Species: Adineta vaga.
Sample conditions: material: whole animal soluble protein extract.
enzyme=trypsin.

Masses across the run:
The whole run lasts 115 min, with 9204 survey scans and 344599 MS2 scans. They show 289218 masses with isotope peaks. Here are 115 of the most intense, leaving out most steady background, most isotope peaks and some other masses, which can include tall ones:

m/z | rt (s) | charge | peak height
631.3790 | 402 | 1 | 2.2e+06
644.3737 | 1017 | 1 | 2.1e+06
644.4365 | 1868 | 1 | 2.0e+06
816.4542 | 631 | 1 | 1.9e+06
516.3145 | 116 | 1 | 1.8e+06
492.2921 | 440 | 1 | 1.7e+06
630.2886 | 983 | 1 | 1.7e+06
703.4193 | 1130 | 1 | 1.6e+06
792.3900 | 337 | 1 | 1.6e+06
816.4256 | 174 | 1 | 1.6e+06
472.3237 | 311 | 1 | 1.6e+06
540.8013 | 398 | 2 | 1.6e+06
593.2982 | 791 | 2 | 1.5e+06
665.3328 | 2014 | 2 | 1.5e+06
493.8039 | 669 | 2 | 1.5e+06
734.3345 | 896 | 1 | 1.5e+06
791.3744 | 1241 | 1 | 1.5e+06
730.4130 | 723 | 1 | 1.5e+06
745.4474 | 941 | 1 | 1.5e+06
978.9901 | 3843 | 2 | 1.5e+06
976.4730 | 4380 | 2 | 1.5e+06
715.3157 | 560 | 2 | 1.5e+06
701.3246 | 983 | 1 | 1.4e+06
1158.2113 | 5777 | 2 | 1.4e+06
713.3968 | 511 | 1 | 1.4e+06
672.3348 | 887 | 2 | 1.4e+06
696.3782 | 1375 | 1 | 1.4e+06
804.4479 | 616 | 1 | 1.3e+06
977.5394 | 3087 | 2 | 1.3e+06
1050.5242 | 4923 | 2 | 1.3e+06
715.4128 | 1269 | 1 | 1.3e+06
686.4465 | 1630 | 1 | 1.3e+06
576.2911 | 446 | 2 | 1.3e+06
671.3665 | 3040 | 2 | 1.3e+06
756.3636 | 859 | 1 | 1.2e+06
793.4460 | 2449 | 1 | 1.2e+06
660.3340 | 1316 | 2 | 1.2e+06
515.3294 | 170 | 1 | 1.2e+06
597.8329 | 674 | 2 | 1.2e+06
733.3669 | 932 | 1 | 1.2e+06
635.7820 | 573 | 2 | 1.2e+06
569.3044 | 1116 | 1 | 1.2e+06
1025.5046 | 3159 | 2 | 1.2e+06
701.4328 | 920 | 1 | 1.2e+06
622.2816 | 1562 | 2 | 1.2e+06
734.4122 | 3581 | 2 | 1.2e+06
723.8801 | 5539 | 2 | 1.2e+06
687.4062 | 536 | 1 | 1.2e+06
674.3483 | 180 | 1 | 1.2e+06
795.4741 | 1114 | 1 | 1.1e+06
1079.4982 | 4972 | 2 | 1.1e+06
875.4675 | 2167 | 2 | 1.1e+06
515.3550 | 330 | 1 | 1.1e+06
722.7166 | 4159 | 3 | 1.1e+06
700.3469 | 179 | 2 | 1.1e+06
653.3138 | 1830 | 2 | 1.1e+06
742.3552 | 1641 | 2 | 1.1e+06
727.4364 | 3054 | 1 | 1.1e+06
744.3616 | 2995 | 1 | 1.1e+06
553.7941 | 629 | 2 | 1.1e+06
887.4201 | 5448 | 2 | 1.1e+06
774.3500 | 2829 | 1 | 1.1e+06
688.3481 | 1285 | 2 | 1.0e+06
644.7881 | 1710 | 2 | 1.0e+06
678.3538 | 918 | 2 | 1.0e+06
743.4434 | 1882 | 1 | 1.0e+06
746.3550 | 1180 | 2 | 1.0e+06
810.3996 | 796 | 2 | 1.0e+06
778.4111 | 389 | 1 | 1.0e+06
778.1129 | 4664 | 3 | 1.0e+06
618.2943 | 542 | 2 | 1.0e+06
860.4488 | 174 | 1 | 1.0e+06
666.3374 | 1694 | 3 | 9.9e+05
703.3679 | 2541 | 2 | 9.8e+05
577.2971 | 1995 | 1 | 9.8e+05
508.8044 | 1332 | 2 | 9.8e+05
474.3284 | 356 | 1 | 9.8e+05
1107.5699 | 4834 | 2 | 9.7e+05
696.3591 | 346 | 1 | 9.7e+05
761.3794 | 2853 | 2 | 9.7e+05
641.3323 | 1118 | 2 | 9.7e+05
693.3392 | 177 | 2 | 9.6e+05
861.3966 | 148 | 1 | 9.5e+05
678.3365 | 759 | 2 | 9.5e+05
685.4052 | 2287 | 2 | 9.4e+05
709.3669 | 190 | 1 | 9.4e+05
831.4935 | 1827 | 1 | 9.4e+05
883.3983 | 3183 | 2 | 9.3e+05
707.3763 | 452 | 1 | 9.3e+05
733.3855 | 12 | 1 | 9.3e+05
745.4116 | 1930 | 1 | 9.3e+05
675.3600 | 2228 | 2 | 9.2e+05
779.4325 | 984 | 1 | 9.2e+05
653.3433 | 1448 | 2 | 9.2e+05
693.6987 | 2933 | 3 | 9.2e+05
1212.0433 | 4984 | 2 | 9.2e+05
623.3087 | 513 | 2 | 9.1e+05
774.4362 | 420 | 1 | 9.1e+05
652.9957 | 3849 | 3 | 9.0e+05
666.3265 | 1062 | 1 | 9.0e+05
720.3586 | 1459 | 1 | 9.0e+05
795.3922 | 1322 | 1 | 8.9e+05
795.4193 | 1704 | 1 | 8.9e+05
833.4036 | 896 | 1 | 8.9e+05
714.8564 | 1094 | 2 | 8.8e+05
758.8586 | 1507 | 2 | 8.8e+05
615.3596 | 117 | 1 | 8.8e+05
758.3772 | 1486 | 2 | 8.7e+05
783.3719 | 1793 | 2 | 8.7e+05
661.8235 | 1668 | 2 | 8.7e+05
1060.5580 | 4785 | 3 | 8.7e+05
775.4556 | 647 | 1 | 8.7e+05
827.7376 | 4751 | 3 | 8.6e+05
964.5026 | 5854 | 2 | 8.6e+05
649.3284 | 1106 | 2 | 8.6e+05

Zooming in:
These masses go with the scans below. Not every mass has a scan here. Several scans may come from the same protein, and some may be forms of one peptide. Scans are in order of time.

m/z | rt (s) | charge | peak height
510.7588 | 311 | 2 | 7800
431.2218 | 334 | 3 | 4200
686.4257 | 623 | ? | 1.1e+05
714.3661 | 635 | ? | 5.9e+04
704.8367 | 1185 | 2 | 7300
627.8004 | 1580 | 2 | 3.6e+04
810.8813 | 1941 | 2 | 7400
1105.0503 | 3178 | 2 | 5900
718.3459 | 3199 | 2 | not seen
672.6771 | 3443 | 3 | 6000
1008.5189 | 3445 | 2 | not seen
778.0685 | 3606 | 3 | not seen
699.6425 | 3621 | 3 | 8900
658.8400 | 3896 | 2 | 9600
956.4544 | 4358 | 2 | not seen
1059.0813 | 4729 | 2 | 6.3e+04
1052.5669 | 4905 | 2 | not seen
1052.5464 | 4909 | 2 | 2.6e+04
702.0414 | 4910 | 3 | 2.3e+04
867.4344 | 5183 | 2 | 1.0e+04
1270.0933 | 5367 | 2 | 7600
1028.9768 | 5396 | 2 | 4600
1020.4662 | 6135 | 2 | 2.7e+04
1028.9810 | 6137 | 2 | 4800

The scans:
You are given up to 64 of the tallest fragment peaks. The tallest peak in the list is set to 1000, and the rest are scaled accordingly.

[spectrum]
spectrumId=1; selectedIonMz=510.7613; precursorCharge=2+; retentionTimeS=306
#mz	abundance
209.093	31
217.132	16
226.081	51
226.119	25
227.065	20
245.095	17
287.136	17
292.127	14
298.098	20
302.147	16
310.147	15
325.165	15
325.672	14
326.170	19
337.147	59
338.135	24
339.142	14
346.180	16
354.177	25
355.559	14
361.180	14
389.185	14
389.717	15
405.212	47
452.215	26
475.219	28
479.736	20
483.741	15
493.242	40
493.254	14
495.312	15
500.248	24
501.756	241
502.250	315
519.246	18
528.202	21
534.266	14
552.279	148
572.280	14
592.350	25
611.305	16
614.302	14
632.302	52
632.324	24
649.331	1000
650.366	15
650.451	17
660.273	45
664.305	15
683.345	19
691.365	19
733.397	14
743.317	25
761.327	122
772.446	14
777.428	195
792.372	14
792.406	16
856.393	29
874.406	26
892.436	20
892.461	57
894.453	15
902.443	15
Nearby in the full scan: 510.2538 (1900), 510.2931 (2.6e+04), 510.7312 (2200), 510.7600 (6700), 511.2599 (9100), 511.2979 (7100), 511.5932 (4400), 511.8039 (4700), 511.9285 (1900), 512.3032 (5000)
Assignment: QDKPFTER
Certainty: 95%
From: a variant or close relative of non-specific serine/threonine protein kinase (XAT740_LOCUS3789, A0A813TRL8, Adineta ricciae)
Peak assignments: y5 649.331, precursor-NH3 2+ 502.250, precursor-H2O 2+ 501.756, y6 777.428, y4 552.279, y7 892.461, y5-NH3 632.302, b2-H2O 226.081, y3 405.212, internal-PFTE 475.219, b4-NH3 452.215, b3-H2O 354.177, b4-H2O 2+ 226.119, b2-NH3 227.065, y2-NH3 287.136, internal-PFT 346.180, y5 2+ 325.165, y4-H2O 534.266

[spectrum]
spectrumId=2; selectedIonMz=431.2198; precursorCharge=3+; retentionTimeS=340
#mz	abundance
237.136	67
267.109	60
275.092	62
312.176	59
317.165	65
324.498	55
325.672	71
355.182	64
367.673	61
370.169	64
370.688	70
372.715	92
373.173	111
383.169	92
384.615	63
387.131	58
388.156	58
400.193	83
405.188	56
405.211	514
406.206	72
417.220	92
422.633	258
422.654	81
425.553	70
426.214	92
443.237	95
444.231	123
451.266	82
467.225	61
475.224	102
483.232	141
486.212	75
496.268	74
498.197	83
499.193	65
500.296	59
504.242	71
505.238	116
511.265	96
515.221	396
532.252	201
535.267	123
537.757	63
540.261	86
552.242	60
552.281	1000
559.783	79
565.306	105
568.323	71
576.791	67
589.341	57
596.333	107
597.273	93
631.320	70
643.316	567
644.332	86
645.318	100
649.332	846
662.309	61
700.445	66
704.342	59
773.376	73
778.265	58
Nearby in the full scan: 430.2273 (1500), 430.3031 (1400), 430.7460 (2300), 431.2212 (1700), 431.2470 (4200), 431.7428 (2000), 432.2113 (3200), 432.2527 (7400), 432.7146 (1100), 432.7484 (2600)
Relative to scan 1, the neutral mass is about 271.13 Da heavier. Recurring here: that scan's y3, y4 and y5.
Assignment: DRQDKPFTER
Certainty: 99%
From: a variant or close relative of non-specific serine/threonine protein kinase (XAT740_LOCUS3789, A0A813TRL8, Adineta ricciae)
Peak assignments: y4 552.281, y5 649.332, b5 643.316, y3 405.211, b4 515.221, b7 2+ 444.231, b3-NH3 383.169, b3 400.193, b4-NH3 498.197, y5-H2O 631.320, b6 2+ 370.688

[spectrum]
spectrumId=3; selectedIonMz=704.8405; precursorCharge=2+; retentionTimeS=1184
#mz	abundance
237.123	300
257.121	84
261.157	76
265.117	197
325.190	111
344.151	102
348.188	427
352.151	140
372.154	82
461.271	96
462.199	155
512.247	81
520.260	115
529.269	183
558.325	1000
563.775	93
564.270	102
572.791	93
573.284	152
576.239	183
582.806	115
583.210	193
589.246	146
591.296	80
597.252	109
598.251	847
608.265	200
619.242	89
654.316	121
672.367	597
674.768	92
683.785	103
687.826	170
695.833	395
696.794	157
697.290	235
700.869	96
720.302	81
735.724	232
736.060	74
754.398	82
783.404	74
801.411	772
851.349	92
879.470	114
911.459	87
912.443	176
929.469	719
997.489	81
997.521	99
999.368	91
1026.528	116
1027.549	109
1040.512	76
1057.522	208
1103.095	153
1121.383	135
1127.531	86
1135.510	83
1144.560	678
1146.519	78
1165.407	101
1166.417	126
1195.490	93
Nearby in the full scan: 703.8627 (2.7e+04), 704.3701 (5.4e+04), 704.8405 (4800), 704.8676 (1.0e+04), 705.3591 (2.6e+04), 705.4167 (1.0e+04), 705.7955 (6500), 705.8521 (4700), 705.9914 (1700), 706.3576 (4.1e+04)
Assignment: no confident match

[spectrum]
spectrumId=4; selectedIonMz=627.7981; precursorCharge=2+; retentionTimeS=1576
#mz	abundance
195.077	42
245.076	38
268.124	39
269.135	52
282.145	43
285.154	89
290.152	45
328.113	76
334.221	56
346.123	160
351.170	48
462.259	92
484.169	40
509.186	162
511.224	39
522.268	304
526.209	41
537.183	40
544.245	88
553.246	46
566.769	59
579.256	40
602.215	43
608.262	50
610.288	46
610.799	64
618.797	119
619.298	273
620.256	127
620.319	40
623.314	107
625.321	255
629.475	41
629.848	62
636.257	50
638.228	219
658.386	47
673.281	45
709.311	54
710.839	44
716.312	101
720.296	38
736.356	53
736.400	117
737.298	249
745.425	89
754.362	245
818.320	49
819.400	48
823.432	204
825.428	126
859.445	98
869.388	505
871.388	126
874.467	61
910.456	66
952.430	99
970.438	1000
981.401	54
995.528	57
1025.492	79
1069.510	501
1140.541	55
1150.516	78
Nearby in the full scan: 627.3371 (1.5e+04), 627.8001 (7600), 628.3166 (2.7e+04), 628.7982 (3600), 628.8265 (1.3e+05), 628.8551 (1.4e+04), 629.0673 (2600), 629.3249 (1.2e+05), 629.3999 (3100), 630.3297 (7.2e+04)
Assignment: NAVTDEYEVSK
Certainty: 99%
From: non-specific serine/threonine protein kinase (XAT740_LOCUS3789, A0A813TRL8, Adineta ricciae)
Peak assignments: y8 970.438, y7 869.388, y9 1069.510, y5 625.321, y6 754.362, internal-TDEY 509.186, internal-TDE 346.123, precursor-H2O 2+ 618.797, y8-H2O 952.430, y4 462.259, b3 285.154, internal-TDE-H2O 328.113, y10 1140.541, y6-H2O 736.356, internal-DEYE 537.183, internal-DE 245.076

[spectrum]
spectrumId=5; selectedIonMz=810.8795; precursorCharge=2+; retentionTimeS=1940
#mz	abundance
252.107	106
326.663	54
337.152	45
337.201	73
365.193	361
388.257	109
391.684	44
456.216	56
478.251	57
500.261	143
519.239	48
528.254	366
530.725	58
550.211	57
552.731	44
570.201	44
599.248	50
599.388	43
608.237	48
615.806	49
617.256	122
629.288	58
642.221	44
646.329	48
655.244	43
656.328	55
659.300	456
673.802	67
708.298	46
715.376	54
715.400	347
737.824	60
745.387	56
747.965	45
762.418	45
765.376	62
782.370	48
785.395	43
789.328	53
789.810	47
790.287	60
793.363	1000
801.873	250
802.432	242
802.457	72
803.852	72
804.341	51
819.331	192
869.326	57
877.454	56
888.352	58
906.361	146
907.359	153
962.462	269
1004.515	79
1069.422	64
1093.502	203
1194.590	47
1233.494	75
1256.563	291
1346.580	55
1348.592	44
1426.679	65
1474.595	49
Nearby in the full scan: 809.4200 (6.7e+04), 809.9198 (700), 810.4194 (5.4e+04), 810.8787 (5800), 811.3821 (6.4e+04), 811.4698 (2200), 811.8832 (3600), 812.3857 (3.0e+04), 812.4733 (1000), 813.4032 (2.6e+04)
Assignment: GHGLYMC(+57.02)SPTEIQK
Certainty: 99%
From: V-SNARE coiled-coil homology domain-containing protein (BJG266_LOCUS10342, A0A813ZGL0, Adineta steineri)
Peak assignments: b6 659.300, b5 528.254, b4 365.193, y6 715.400, y10 1256.563, y8 962.462, precursor-H2O 2+ 801.873, y7 802.432, y9 1093.502, b7 819.331, b8 iso1 907.359, b8 906.361, a5 500.261, b11 2+ 617.256, y3 388.257, b3 252.107, b11 1233.494, a4 337.201, b12 2+ 673.802, y12 1426.679, b13 2+ 737.824, b8-H2O 888.352, b12 1346.580, y13 2+ 782.370, b10 2+ 552.731, y7-NH3 785.395

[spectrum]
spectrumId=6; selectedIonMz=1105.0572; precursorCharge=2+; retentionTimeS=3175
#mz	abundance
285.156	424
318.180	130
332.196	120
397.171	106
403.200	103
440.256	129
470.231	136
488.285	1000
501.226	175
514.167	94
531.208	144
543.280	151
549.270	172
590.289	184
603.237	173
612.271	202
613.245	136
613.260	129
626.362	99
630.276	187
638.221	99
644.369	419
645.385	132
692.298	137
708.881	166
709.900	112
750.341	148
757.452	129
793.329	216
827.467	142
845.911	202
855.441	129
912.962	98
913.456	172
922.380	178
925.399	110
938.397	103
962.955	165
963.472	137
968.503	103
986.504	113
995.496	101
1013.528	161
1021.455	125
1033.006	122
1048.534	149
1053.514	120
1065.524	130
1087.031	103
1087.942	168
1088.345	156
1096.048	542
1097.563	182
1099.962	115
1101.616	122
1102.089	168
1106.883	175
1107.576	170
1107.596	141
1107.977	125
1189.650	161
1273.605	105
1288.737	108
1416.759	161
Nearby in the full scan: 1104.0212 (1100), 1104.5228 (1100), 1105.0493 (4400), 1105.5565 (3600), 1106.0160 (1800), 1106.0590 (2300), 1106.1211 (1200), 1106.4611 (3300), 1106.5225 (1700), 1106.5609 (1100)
Assignment: NAVTDEYEVSKESLGVGINGK
Certainty: 99%
From: non-specific serine/threonine protein kinase (XAT740_LOCUS3789, A0A813TRL8, Adineta ricciae)
Peak assignments: y5 488.285, precursor-H2O 2+ 1096.048, b3 285.156, y7 644.369, b7 793.329, b6-H2O 612.271, b6 630.276, b8 922.380, b5 501.226, y14 2+ 708.881, y18 2+ 962.955, y14 1416.759, y9-NH3 827.467, b6-NH3 613.245, y3 318.180, y8 757.452, b9 1021.455, y11 1101.616

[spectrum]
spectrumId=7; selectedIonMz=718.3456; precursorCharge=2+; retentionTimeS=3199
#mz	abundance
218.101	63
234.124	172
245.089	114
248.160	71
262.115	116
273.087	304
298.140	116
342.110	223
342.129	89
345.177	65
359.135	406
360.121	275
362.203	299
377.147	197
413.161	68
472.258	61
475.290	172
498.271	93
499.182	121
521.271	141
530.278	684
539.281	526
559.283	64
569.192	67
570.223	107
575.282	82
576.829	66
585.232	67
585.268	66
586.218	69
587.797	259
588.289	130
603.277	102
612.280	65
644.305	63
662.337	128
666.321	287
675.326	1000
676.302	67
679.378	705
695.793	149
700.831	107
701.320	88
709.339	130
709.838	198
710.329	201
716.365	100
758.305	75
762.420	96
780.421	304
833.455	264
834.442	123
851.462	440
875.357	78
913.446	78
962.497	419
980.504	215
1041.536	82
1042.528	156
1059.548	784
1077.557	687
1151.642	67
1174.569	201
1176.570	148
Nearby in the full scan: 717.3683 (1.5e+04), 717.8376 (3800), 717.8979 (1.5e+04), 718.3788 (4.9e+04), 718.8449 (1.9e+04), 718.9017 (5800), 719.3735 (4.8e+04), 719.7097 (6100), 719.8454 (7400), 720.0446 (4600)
Assignment: no reliable match

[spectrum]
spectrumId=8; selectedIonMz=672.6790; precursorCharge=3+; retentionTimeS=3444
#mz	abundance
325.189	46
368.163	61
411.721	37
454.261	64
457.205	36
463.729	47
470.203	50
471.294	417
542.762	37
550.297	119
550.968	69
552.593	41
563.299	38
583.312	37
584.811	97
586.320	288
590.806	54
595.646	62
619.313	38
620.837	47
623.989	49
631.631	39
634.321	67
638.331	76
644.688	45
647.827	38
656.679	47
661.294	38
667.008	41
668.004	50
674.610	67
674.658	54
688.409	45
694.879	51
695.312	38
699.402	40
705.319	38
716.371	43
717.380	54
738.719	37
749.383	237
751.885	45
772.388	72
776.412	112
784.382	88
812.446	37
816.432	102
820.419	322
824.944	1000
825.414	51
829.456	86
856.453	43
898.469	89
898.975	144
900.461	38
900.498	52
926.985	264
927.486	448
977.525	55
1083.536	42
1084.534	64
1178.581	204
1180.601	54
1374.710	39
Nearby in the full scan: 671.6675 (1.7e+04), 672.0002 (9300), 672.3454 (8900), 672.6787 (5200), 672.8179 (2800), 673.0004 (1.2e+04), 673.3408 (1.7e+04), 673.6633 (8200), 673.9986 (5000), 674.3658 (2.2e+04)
Assignment: YGFPYRPTTLAYDPVQK
Certainty: 99%
From: V-SNARE coiled-coil homology domain-containing protein (BJG266_LOCUS10342, A0A813ZGL0, Adineta steineri)
Peak assignments: y14 2+ 824.944, y16 2+ iso1 927.486, y4 471.294, y7 820.419, y5 586.320, y16 2+ 926.985, y6 749.383, b10-H2O 1178.581, y15 2+ iso1 898.975, y14 3+ 550.297, y13 2+ 776.412, y14-NH3 2+ 816.432, y15 2+ 898.469, b6 784.382, b11 2+ 634.321, y4-NH3 454.261, b3 368.163, y12 2+ 694.879, internal-PVQ 325.189, internal-PYRPTT 716.371, b9 1083.536, precursor-NH3 3+ 667.008

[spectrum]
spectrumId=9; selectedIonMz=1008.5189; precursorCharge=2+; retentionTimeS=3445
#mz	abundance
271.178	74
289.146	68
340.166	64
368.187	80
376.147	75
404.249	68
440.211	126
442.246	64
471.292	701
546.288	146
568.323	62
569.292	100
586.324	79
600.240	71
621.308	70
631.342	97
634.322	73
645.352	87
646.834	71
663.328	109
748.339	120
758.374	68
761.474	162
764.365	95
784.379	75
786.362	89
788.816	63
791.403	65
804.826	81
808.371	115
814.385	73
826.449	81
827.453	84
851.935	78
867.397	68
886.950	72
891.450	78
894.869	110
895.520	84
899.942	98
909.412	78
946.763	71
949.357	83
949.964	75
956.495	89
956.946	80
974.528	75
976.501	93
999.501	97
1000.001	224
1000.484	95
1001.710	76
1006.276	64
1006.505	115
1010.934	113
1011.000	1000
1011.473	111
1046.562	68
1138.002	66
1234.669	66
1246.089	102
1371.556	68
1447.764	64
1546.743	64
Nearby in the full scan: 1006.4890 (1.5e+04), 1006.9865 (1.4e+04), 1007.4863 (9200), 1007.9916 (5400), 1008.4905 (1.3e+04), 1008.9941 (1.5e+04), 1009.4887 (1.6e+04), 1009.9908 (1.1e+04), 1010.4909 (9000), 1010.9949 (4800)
Same neutral mass as scan 8, at another charge and at about the same time. Recurring here: that scan's b6, b11 2+, y4 and y5.
Assignment: YGFPYRPTTLAYDPVQK
Certainty: 90%
From: V-SNARE coiled-coil homology domain-containing protein (BJG266_LOCUS10342, A0A813ZGL0, Adineta steineri)
Peak assignments: y4 471.292, precursor-NH3 2+ 1000.001, internal-DPVQ 440.211, y5-NH3 569.292, precursor-H2O 2+ 999.501, b13-H2O 2+ 764.365, y5 586.324, b6 784.379, b11 2+ 634.322, a3 340.166

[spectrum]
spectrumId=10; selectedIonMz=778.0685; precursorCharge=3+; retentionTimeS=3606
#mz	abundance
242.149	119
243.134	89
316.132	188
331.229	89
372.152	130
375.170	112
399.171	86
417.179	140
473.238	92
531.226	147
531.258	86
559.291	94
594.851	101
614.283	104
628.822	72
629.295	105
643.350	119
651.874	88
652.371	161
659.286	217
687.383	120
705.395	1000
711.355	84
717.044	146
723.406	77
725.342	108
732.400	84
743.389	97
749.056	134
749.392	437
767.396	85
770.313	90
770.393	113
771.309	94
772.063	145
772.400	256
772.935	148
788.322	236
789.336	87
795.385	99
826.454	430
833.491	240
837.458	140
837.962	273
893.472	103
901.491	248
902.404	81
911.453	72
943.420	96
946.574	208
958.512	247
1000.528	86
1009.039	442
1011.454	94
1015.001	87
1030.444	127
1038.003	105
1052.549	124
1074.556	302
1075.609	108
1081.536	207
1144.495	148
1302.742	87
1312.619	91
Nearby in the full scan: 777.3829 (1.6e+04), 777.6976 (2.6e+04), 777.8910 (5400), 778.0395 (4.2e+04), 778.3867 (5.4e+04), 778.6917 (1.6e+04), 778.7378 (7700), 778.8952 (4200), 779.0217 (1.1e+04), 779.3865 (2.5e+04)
Assignment: SPMTNQELENLELKPNYAIK
Certainty: 98%
From: U-box domain-containing protein (EDS130_LOCUS25549, A0A814WI42, Adineta ricciae)
Peak assignments: y6 705.395, y17 2+ 1009.039, y18 2+ 1074.556, y14 2+ iso1 837.962, precursor-NH3 3+ 772.400, y15 2+ 901.491, y16 2+ 958.512, y7 833.491, b7 788.322, b6 659.286, y8 946.574, b3 316.132, b10 1144.495, y13 2+ 772.935, b5 531.226, precursor-H2O 3+ 772.063, y14 2+ 837.458, b4 417.179, y19 3+ 749.056, internal-NQE 372.152, b9 1030.444, y11-NH3 2+ 643.350, internal-PNY 375.170, y9 1075.609, y10 2+ 594.851, internal-PNYAI 559.291, b7-NH3 771.309, b7-H2O 770.313, y3 331.229, internal-EL 243.134, y11 2+ 651.874, y11 1302.742, b4-H2O 399.171, y17-NH3 2+ 1000.528, b16-NH3 2+ 911.453

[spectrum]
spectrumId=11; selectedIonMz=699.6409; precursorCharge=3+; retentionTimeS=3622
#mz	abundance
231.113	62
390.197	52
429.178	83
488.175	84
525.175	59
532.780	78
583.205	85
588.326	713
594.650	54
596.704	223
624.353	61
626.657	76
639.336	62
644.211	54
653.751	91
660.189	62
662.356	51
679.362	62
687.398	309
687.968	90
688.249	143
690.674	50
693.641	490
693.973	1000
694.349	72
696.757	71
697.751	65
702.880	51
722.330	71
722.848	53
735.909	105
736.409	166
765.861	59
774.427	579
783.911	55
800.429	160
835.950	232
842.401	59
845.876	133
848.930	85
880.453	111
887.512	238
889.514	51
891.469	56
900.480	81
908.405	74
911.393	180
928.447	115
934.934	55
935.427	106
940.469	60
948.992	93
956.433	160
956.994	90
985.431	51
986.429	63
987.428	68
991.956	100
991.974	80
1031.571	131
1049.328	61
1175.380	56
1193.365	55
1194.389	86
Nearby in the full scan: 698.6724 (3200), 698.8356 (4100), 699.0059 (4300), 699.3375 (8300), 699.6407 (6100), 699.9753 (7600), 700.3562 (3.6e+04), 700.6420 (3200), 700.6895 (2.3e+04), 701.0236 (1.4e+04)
Assignment: QFMC(+57.02)SHC(+57.02)DGSLSVWNLR
Certainty: 99%
From: V-SNARE coiled-coil homology domain-containing protein (BJG266_LOCUS10342, A0A813ZGL0, Adineta steineri)
Peak assignments: precursor-NH3 3+ 693.973, y4 588.326, y6 774.427, precursor-H2O 3+ 693.641, y5 687.398, y7 887.512, b10-H2O 2+ 596.704, y15 2+ 911.393, y14 2+ 845.876, y9 1031.571, b12-H2O 2+ 696.757, b8-NH3 1049.328, y13 2+ 765.861

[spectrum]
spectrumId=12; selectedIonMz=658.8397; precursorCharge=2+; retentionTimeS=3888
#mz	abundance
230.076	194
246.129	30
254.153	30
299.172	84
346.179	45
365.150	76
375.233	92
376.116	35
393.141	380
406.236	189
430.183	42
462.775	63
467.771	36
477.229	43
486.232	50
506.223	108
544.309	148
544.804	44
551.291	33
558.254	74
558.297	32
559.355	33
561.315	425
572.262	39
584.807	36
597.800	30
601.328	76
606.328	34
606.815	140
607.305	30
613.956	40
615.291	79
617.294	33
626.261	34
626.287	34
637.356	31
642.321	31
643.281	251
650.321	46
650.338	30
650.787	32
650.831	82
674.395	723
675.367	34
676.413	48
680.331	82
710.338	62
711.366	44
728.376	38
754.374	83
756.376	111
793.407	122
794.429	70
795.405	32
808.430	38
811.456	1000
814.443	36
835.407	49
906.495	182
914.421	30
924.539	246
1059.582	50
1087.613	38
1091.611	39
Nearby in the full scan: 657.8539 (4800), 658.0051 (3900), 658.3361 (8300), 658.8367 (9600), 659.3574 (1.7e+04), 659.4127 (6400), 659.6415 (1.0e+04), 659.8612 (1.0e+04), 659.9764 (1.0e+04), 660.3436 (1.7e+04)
Assignment: DNYIHLWSLR
Certainty: 99%
From: V-SNARE coiled-coil homology domain-containing protein (BJG266_LOCUS10342, A0A813ZGL0, Adineta steineri)
Peak assignments: y6 811.456, y5 674.395, y4 561.315, b3 393.141, b5 643.281, y7 924.539, b2 230.076, y6 2+ 406.236, y8 2+ 544.309, b6 756.376, b4 506.223, y3 375.233, a5 615.291, y9 2+ 601.328, a3 365.150, y6-NH3 794.429, y7 2+ 462.775, precursor-NH3 2+ 650.321, a6 728.376, y8 1087.613, b3-NH3 376.116, b5-NH3 626.261

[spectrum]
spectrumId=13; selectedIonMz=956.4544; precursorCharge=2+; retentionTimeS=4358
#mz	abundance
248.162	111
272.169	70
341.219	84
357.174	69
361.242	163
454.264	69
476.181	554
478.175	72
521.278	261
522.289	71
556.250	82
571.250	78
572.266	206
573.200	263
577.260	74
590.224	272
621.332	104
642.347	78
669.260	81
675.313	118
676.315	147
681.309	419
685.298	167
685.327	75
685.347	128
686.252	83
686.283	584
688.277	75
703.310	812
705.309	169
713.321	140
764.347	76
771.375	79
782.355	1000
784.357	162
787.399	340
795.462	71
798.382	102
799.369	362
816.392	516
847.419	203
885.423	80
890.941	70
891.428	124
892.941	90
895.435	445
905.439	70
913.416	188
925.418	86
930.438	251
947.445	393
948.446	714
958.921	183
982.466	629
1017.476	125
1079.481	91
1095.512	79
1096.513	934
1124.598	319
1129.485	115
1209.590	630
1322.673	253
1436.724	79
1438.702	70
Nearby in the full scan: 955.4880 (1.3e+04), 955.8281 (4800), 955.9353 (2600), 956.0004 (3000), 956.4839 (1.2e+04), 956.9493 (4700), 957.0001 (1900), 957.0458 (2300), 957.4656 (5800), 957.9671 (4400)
Assignment: MSQENLLNSITC(+57.02)C(+57.02)ITK
Certainty: 99%
From: U-box domain-containing protein (EDS130_LOCUS25549, A0A814WI42, Adineta ricciae)
Peak assignments: y6 782.355, y9 1096.513, b6 703.310, y10 1209.590, y8 982.466, b6-NH3 686.283, b4 476.181, b7 816.392, y7 895.435, y5 681.309, precursor-H2O 2+ 947.445, b7-NH3 799.369, b5 590.224, b5-NH3 573.200, y4 521.278, y11 1322.673, b8 930.438, y14 2+ 847.419, b8-NH3 913.416, b6-H2O 685.298, y3 361.242, b9 1017.476, a6 675.313, y2 248.162, b7-H2O 798.382, y9-NH3 1079.481, internal-NLL 341.219, y12 1436.724, y6-H2O 764.347, y15 2+ 890.941, internal-ENL 357.174

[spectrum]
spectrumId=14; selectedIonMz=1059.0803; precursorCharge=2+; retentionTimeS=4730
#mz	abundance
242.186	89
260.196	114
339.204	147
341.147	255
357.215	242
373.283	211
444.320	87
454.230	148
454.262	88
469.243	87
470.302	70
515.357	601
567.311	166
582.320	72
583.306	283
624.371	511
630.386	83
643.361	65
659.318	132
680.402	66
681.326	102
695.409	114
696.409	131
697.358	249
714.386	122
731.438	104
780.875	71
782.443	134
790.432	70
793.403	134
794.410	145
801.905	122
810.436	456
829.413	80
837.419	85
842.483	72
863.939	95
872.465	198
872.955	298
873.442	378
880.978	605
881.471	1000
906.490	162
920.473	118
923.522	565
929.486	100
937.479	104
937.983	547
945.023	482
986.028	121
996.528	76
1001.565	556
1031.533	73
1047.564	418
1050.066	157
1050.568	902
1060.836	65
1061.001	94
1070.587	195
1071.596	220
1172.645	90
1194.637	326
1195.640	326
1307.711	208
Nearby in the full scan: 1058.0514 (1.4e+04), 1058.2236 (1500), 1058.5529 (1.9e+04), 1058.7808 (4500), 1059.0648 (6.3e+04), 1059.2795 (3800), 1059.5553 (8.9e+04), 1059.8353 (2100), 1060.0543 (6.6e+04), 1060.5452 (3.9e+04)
Assignment: no confident match

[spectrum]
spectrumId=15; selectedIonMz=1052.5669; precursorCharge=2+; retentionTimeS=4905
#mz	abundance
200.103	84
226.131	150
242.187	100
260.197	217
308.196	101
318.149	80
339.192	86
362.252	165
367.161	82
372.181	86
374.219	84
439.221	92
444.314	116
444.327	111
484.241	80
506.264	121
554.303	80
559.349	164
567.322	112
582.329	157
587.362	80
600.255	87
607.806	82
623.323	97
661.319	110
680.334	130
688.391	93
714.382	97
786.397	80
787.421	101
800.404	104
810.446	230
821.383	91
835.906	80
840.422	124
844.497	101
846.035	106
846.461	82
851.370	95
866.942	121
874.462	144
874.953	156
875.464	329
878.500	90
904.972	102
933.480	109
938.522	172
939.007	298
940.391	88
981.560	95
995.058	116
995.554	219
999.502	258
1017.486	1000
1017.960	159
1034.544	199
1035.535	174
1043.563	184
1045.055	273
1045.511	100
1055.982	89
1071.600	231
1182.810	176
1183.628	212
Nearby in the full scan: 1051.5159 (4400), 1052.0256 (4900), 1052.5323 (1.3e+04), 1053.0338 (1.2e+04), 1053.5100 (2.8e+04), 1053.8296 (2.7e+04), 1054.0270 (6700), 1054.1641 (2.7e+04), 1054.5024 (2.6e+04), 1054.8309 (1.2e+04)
Assignment: DLKPENLLFTSTADDAILK
Certainty: 99%
From: a variant or close relative of non-specific serine/threonine protein kinase (XAT740_LOCUS3789, A0A813TRL8, Adineta ricciae)
Peak assignments: b7 810.446, y18 2+ iso1 995.554, y2 260.197, y10 1034.544, precursor-H2O 2+ 1043.563, y17 2+ 938.522, y5 559.349, y16 2+ 874.462, b6-NH3 680.334, y4 444.314, y18 2+ 995.058, y9 933.480, y2-H2O 242.187, y8 846.461

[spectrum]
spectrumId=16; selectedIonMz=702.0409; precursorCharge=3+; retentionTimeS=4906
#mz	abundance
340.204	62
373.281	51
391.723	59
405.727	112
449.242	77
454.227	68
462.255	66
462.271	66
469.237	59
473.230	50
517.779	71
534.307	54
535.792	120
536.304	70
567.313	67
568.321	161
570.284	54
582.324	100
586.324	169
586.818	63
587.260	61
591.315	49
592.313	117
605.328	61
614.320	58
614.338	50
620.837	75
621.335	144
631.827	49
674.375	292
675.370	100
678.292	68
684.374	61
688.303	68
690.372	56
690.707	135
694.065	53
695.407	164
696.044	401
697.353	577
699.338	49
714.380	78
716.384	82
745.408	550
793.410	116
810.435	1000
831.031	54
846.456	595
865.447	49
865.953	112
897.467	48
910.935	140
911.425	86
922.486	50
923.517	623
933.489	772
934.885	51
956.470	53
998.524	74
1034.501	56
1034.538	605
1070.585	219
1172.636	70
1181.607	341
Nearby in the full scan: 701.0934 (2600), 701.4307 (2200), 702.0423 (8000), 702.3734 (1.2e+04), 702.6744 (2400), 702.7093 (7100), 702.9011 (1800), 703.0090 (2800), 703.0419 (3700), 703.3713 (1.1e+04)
The same neutral mass as scan 15, at another charge and at about the same time. The peaks in common include scan 15's b7, y8, y9 and y10.
Assignment: DLKPENLLFTSTADDAILK
Certainty: 99%
From: a variant or close relative of non-specific serine/threonine protein kinase (XAT740_LOCUS3789, A0A813TRL8, Adineta ricciae)
Peak assignments: b7 810.435, y9 933.489, b8 923.517, y10 1034.538, y8 846.456, b6 697.353, y7 745.408, precursor-H2O 3+ 696.044, y11 1181.607, y6 674.375, b9 1070.585, b10 2+ 586.324, b11-NH3 2+ 621.335, b9 2+ 535.792, b7-NH3 793.410, b7 2+ 405.727, y16-NH3 2+ 865.953, internal-PENLLF 714.380, internal-LFTS 449.242, b11-H2O 2+ 620.837, y10 2+ 517.779, internal-PENL 454.227, internal-PENLL 567.313, b8 2+ 462.271, y3 373.281, y11 2+ 591.315, y16-H2O 2+ 865.447

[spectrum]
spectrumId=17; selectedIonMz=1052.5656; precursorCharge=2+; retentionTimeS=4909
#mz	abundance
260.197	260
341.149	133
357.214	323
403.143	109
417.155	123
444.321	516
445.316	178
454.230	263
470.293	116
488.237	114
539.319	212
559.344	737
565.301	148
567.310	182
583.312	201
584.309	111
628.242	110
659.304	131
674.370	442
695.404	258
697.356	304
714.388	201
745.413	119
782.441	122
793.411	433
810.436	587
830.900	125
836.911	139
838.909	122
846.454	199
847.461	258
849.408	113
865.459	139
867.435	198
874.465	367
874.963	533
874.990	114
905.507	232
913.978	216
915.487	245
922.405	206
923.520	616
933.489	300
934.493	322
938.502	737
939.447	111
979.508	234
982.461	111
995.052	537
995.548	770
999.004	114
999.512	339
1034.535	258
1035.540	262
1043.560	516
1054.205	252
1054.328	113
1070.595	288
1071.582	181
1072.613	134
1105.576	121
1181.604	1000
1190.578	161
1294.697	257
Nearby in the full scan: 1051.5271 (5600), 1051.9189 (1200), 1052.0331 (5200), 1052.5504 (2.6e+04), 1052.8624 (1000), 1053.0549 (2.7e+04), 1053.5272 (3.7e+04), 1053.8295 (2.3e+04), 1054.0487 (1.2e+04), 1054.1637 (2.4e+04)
Same precursor as scan 15 and at about the same time. The peaks in common include scan 15's y4, y5, y8, y9, y10, y16 2+, y17 2+ and y18 2+.
Assignment: DLKPENLLFTSTADDAILK
Certainty: 99%
From: a variant or close relative of non-specific serine/threonine protein kinase (XAT740_LOCUS3789, A0A813TRL8, Adineta ricciae)
Peak assignments: y11 1181.604, y18 2+ iso1 995.548, y5 559.344, y17 2+ 938.502, b8 923.520, b7 810.436, y18 2+ 995.052, y16 2+ iso1 874.963, y4 444.321, precursor-H2O 2+ 1043.560, y6 674.370, b7-NH3 793.411, y16 2+ 874.465, b3 357.214, y9 iso1 934.493, b6 697.356, y9 933.489, b9 1070.595, internal-PENL 454.230, y10 iso1 1035.540, y2 260.197, y10 1034.535, y12 1294.697, y9-H2O 915.487, b18 2+ 979.508, b8-H2O 905.507, b17-H2O 2+ 913.978, b5 583.312, y8 846.454, internal-PENLL 567.310, b5-H2O 565.301, y16-H2O 2+ 865.459, b15 2+ 830.900, a7 782.441, y7 745.413

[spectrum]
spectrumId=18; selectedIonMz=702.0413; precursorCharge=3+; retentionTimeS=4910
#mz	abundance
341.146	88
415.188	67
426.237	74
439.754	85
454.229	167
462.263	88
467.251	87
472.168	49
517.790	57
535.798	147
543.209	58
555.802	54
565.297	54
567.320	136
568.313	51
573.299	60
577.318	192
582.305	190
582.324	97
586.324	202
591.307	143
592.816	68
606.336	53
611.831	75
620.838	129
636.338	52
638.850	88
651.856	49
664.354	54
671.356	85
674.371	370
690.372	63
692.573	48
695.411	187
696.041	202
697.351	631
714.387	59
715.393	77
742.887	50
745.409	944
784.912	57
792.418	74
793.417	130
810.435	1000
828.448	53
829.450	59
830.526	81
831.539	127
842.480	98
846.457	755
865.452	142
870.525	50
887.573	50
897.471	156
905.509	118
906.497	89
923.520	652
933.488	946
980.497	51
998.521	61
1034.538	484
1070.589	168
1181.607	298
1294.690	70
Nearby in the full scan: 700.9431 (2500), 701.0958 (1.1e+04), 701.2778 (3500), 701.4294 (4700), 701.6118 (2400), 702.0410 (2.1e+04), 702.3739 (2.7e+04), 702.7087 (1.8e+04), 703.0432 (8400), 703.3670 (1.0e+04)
Same precursor as scan 16 and at about the same time. The peaks in common include scan 16's b10 2+, y6, y7, y8, y9, y10, y11 and y11 2+.
Assignment: DLKPENLLFTSTADDAILK
Certainty: 90%
From: a variant or close relative of non-specific serine/threonine protein kinase (XAT740_LOCUS3789, A0A813TRL8, Adineta ricciae)
Peak assignments: b7 810.435, y9 933.488, y7 745.409, y8 846.457, b8 923.520, b6 697.351, y10 1034.538, y6 674.371, y11 1181.607, b10 2+ 586.324, precursor-H2O 3+ 696.041, b10-H2O 2+ 577.318, y11-H2O 2+ 582.305, b9 1070.589, internal-PENL 454.229, b9 2+ 535.798, y11 2+ 591.307, y16-H2O 2+ 865.452, b7-NH3 793.417, b11-H2O 2+ 620.838, b8-H2O 905.509, b8-NH3 906.497, internal-PEN 341.146, b8 2+ 462.263, y9 2+ 467.251, b12-H2O 2+ 671.356, b7-H2O 792.418, y12 1294.690, internal-PENLLF 714.387, b5-H2O 565.297, y8-H2O 828.448

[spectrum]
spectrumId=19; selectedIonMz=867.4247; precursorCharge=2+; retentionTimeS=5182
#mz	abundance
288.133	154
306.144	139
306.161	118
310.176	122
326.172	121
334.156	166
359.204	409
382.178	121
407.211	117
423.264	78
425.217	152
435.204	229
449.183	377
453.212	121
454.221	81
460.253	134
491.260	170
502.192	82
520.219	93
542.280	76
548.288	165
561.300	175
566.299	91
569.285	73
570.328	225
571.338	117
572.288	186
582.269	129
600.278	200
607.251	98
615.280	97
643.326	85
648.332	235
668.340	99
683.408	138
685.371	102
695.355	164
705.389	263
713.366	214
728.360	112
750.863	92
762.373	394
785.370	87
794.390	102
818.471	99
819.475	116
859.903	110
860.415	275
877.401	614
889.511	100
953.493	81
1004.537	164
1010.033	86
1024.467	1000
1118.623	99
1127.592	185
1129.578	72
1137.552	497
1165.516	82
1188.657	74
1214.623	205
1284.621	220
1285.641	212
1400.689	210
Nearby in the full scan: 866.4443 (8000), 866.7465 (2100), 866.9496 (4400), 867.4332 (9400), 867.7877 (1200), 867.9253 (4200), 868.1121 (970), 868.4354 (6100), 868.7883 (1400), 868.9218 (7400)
Assignment: FWDASGC(+57.02)NLLFLYK
Certainty: 99%
From: V-SNARE coiled-coil homology domain-containing protein (BJG266_LOCUS10342, A0A813ZGL0, Adineta steineri)
Peak assignments: b3 449.183, y4 570.328, y12 1400.689, y10 1214.623, y9 1127.592, b2 334.156, y5 683.408, y2 310.176, a2 306.161, b5 607.251, b4 520.219, y13-NH3 2+ 785.370, y3 423.264

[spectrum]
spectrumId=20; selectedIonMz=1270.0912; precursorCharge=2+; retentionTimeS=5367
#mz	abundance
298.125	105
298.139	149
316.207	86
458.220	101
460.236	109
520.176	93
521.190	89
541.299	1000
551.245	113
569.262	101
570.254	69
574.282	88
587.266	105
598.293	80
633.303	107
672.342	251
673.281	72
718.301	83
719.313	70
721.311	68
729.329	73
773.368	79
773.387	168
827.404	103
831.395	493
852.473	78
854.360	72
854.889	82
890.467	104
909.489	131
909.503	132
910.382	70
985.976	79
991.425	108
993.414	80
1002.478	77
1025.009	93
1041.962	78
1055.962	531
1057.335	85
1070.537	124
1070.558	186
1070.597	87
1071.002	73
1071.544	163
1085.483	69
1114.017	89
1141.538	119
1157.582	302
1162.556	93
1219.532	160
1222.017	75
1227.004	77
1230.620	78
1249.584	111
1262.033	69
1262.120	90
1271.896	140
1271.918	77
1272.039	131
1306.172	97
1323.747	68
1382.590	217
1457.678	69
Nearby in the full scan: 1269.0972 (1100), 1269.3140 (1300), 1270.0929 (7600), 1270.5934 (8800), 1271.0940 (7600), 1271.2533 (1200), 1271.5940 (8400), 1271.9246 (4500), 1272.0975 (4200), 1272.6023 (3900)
Assignment: EQISEMLC(+57.02)ELYSPSIAM(+15.99)PEAPK
Certainty: 50%
Alternatives: EQISEM(+15.99)LC(+57.02)ELYSPSIAMPEAPK, 35%
From: V-SNARE coiled-coil homology domain-containing protein (BJG266_LOCUS10342, A0A813ZGL0, Adineta steineri)
Peak assignments, taking the likeliest candidate: y5 541.299, b7 831.395, internal-PEA 298.139, y20 2+ 1141.538, b8 991.425, b5 587.266, b4 458.220, b5-H2O 569.262, b6 718.301, y15 2+ 854.889

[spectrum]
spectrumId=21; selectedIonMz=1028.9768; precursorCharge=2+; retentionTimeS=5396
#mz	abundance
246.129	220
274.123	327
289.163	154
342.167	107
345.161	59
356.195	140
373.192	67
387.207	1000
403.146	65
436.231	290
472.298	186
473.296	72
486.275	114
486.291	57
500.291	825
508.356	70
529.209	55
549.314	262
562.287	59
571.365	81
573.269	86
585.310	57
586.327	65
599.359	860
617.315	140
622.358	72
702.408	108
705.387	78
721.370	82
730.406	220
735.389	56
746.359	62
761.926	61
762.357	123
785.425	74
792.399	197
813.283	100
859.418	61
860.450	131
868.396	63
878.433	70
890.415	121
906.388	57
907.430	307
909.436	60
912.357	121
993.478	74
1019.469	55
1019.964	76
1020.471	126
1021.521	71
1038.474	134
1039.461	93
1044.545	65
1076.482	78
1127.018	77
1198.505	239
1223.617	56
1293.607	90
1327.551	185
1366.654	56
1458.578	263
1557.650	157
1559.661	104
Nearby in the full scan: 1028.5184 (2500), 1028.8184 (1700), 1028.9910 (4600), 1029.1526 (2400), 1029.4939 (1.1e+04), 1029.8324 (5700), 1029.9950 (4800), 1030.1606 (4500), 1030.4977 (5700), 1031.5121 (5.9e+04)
Assignment: C(+57.02)LLIVMEC(+57.02)MDGGELFNR
Certainty: 99%
From: a variant or close relative of non-specific serine/threonine protein kinase (XAT740_LOCUS3789, A0A813TRL8, Adineta ricciae)
Peak assignments: b3 387.207, b5 599.359, b4 500.291, b2 274.123, y8 907.430, y3 436.231, y12 1458.578, y4 549.314, y10 1198.505, a2 246.129, b6 730.406, y7 792.399, a4 472.298, y11 1327.551, y13 1557.650, y2 289.163, y9 1038.474, precursor-NH3 2+ 1020.471, y8-NH3 890.415, a6 702.408, a5 571.365, precursor-H2O 2+ 1019.964, y6 735.389, b8 1019.469

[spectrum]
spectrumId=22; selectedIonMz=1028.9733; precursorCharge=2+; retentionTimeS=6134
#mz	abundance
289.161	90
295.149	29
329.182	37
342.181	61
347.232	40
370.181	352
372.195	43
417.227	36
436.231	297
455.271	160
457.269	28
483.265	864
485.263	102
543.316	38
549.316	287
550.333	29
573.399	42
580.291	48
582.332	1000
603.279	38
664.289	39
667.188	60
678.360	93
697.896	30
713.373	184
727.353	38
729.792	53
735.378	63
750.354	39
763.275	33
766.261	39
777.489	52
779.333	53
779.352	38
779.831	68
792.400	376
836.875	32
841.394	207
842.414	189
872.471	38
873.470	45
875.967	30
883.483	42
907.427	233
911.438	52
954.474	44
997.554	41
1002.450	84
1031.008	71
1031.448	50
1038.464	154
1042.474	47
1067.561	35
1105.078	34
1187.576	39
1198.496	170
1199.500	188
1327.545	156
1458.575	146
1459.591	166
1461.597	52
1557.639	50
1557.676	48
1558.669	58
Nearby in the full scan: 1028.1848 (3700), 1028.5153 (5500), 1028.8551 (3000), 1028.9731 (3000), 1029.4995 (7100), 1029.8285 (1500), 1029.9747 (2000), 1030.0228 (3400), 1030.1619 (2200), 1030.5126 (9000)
The same precursor as scan 21, but 12 min later. The peaks in common include that scan's y6, y7, y8, y9, y10, y11, y12 and y13.
Assignment: C(+57.02)LLIVMEC(+57.02)MDGGELFNR
Certainty: 99%
From: a variant or close relative of non-specific serine/threonine protein kinase (XAT740_LOCUS3789, A0A813TRL8, Adineta ricciae)
Peak assignments: y7 792.400, y3 436.231, y4 549.316, y8 907.427, y10 iso1 1199.500, y10 1198.496, y12 iso1 1459.591, y11 1327.545, y9 1038.464, y12 1458.575, y5 678.360, y2 289.161, y13 2+ iso1 779.831, y6 735.378, y12 2+ 729.792, y13 2+ 779.333, y13 1557.639

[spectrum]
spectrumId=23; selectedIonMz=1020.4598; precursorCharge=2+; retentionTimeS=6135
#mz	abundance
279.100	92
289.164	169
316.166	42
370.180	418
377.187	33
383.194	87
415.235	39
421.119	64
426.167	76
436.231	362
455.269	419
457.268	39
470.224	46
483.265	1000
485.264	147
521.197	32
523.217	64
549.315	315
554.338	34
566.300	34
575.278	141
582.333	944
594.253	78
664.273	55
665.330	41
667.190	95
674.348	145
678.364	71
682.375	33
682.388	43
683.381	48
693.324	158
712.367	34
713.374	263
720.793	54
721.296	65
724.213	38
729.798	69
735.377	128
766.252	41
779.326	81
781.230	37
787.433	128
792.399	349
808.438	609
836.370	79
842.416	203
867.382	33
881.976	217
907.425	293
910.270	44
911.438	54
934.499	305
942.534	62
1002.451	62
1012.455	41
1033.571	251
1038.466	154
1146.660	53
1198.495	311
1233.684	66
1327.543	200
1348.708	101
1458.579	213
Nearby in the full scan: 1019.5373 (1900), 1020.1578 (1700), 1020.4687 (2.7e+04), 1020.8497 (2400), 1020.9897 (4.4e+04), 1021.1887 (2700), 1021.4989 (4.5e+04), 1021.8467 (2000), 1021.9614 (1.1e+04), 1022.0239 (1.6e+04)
Compared with scan 22, this peptide measures about 17.03 Da lighter. The peaks in common include scan 22's y7, y8, y9, y10, y11, y12, y12 2+ and y13 2+.
Assignment: C(+39.99)LLIVMEC(+57.02)MDGGELFNR
Certainty: 70%
From: a variant or close relative of non-specific serine/threonine protein kinase (XAT740_LOCUS3789, A0A813TRL8, Adineta ricciae), if the peptide is right
Peak assignments: b4 483.265, b5 582.333, a4 455.269, b3 370.180, y3 436.231, y7 792.399, y4 549.315, y10 1198.495, y8 907.425, b6 713.374, y12 1458.579, b7 842.416, y11 1327.543, y2 289.164, y9 1038.466, y6 735.377, y13 2+ 779.326, y5 678.364, y12 2+ 729.798, y12-H2O 2+ iso1 721.296, internal-MEC(+57.02) 421.119, b8 1002.451, y11 2+ 664.273, y12-H2O 2+ 720.793, a5 554.338

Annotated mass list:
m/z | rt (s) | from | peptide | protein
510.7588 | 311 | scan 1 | QDKPFTER | a variant or close relative of non-specific serine/threonine protein kinase (A0A813TRL8)
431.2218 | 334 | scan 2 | DRQDKPFTER | a variant or close relative of non-specific serine/threonine protein kinase (A0A813TRL8)
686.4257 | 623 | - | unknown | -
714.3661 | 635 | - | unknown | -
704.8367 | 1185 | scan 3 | unknown | -
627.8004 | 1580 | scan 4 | NAVTDEYEVSK | non-specific serine/threonine protein kinase (A0A813TRL8)
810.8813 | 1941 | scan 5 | GHGLYMC(+57.02)SPTEIQK | V-SNARE coiled-coil homology domain-containing protein (A0A813ZGL0)
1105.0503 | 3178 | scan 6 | NAVTDEYEVSKESLGVGINGK | non-specific serine/threonine protein kinase (A0A813TRL8)
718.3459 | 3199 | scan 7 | unknown | -
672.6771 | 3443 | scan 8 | YGFPYRPTTLAYDPVQK | V-SNARE coiled-coil homology domain-containing protein (A0A813ZGL0)
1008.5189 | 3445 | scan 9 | YGFPYRPTTLAYDPVQK | V-SNARE coiled-coil homology domain-containing protein (A0A813ZGL0)
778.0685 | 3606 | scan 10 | SPMTNQELENLELKPNYAIK | U-box domain-containing protein (A0A814WI42)
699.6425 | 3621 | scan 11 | QFMC(+57.02)SHC(+57.02)DGSLSVWNLR | V-SNARE coiled-coil homology domain-containing protein (A0A813ZGL0)
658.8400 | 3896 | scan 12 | DNYIHLWSLR | V-SNARE coiled-coil homology domain-containing protein (A0A813ZGL0)
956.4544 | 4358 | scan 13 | MSQENLLNSITC(+57.02)C(+57.02)ITK | U-box domain-containing protein (A0A814WI42)
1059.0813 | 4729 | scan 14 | unknown | -
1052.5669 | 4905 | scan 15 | DLKPENLLFTSTADDAILK | a variant or close relative of non-specific serine/threonine protein kinase (A0A813TRL8)
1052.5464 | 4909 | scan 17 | DLKPENLLFTSTADDAILK | a variant or close relative of non-specific serine/threonine protein kinase (A0A813TRL8)
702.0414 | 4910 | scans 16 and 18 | DLKPENLLFTSTADDAILK | a variant or close relative of non-specific serine/threonine protein kinase (A0A813TRL8)
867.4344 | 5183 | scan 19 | FWDASGC(+57.02)NLLFLYK | V-SNARE coiled-coil homology domain-containing protein (A0A813ZGL0)
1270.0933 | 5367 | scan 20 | EQISEMLC(+57.02)ELYSPSIAM(+15.99)PEAPK (site uncertain) | V-SNARE coiled-coil homology domain-containing protein (A0A813ZGL0)
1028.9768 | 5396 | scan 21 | C(+57.02)LLIVMEC(+57.02)MDGGELFNR | a variant or close relative of non-specific serine/threonine protein kinase (A0A813TRL8)
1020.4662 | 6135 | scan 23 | C(+39.99)LLIVMEC(+57.02)MDGGELFNR (uncertain) | a variant or close relative of non-specific serine/threonine protein kinase (A0A813TRL8), if the peptide is right
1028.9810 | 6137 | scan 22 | C(+57.02)LLIVMEC(+57.02)MDGGELFNR | a variant or close relative of non-specific serine/threonine protein kinase (A0A813TRL8)

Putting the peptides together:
- Scans 1, 2, 4, 6, 15, 16, 17, 18, 21 and 22: 6 peptides of non-specific serine/threonine protein kinase (XAT740_LOCUS3789, A0A813TRL8, Adineta ricciae) or of its close relatives. Scan 23 may belong here too.
- Scans 5, 8, 9, 11, 12, 19 and 20: 6 peptides of V-SNARE coiled-coil homology domain-containing protein (BJG266_LOCUS10342, A0A813ZGL0, Adineta steineri). These scans cover residues 38-54, 103-112, 247-263, 475-488, 1317-1330 and 1339-1360 of its 1471 residues.
- Scans 10 and 13: 2 peptides of U-box domain-containing protein (EDS130_LOCUS25549, A0A814WI42, Adineta ricciae). These scans cover residues 420-435 and 465-484 of its 612 residues.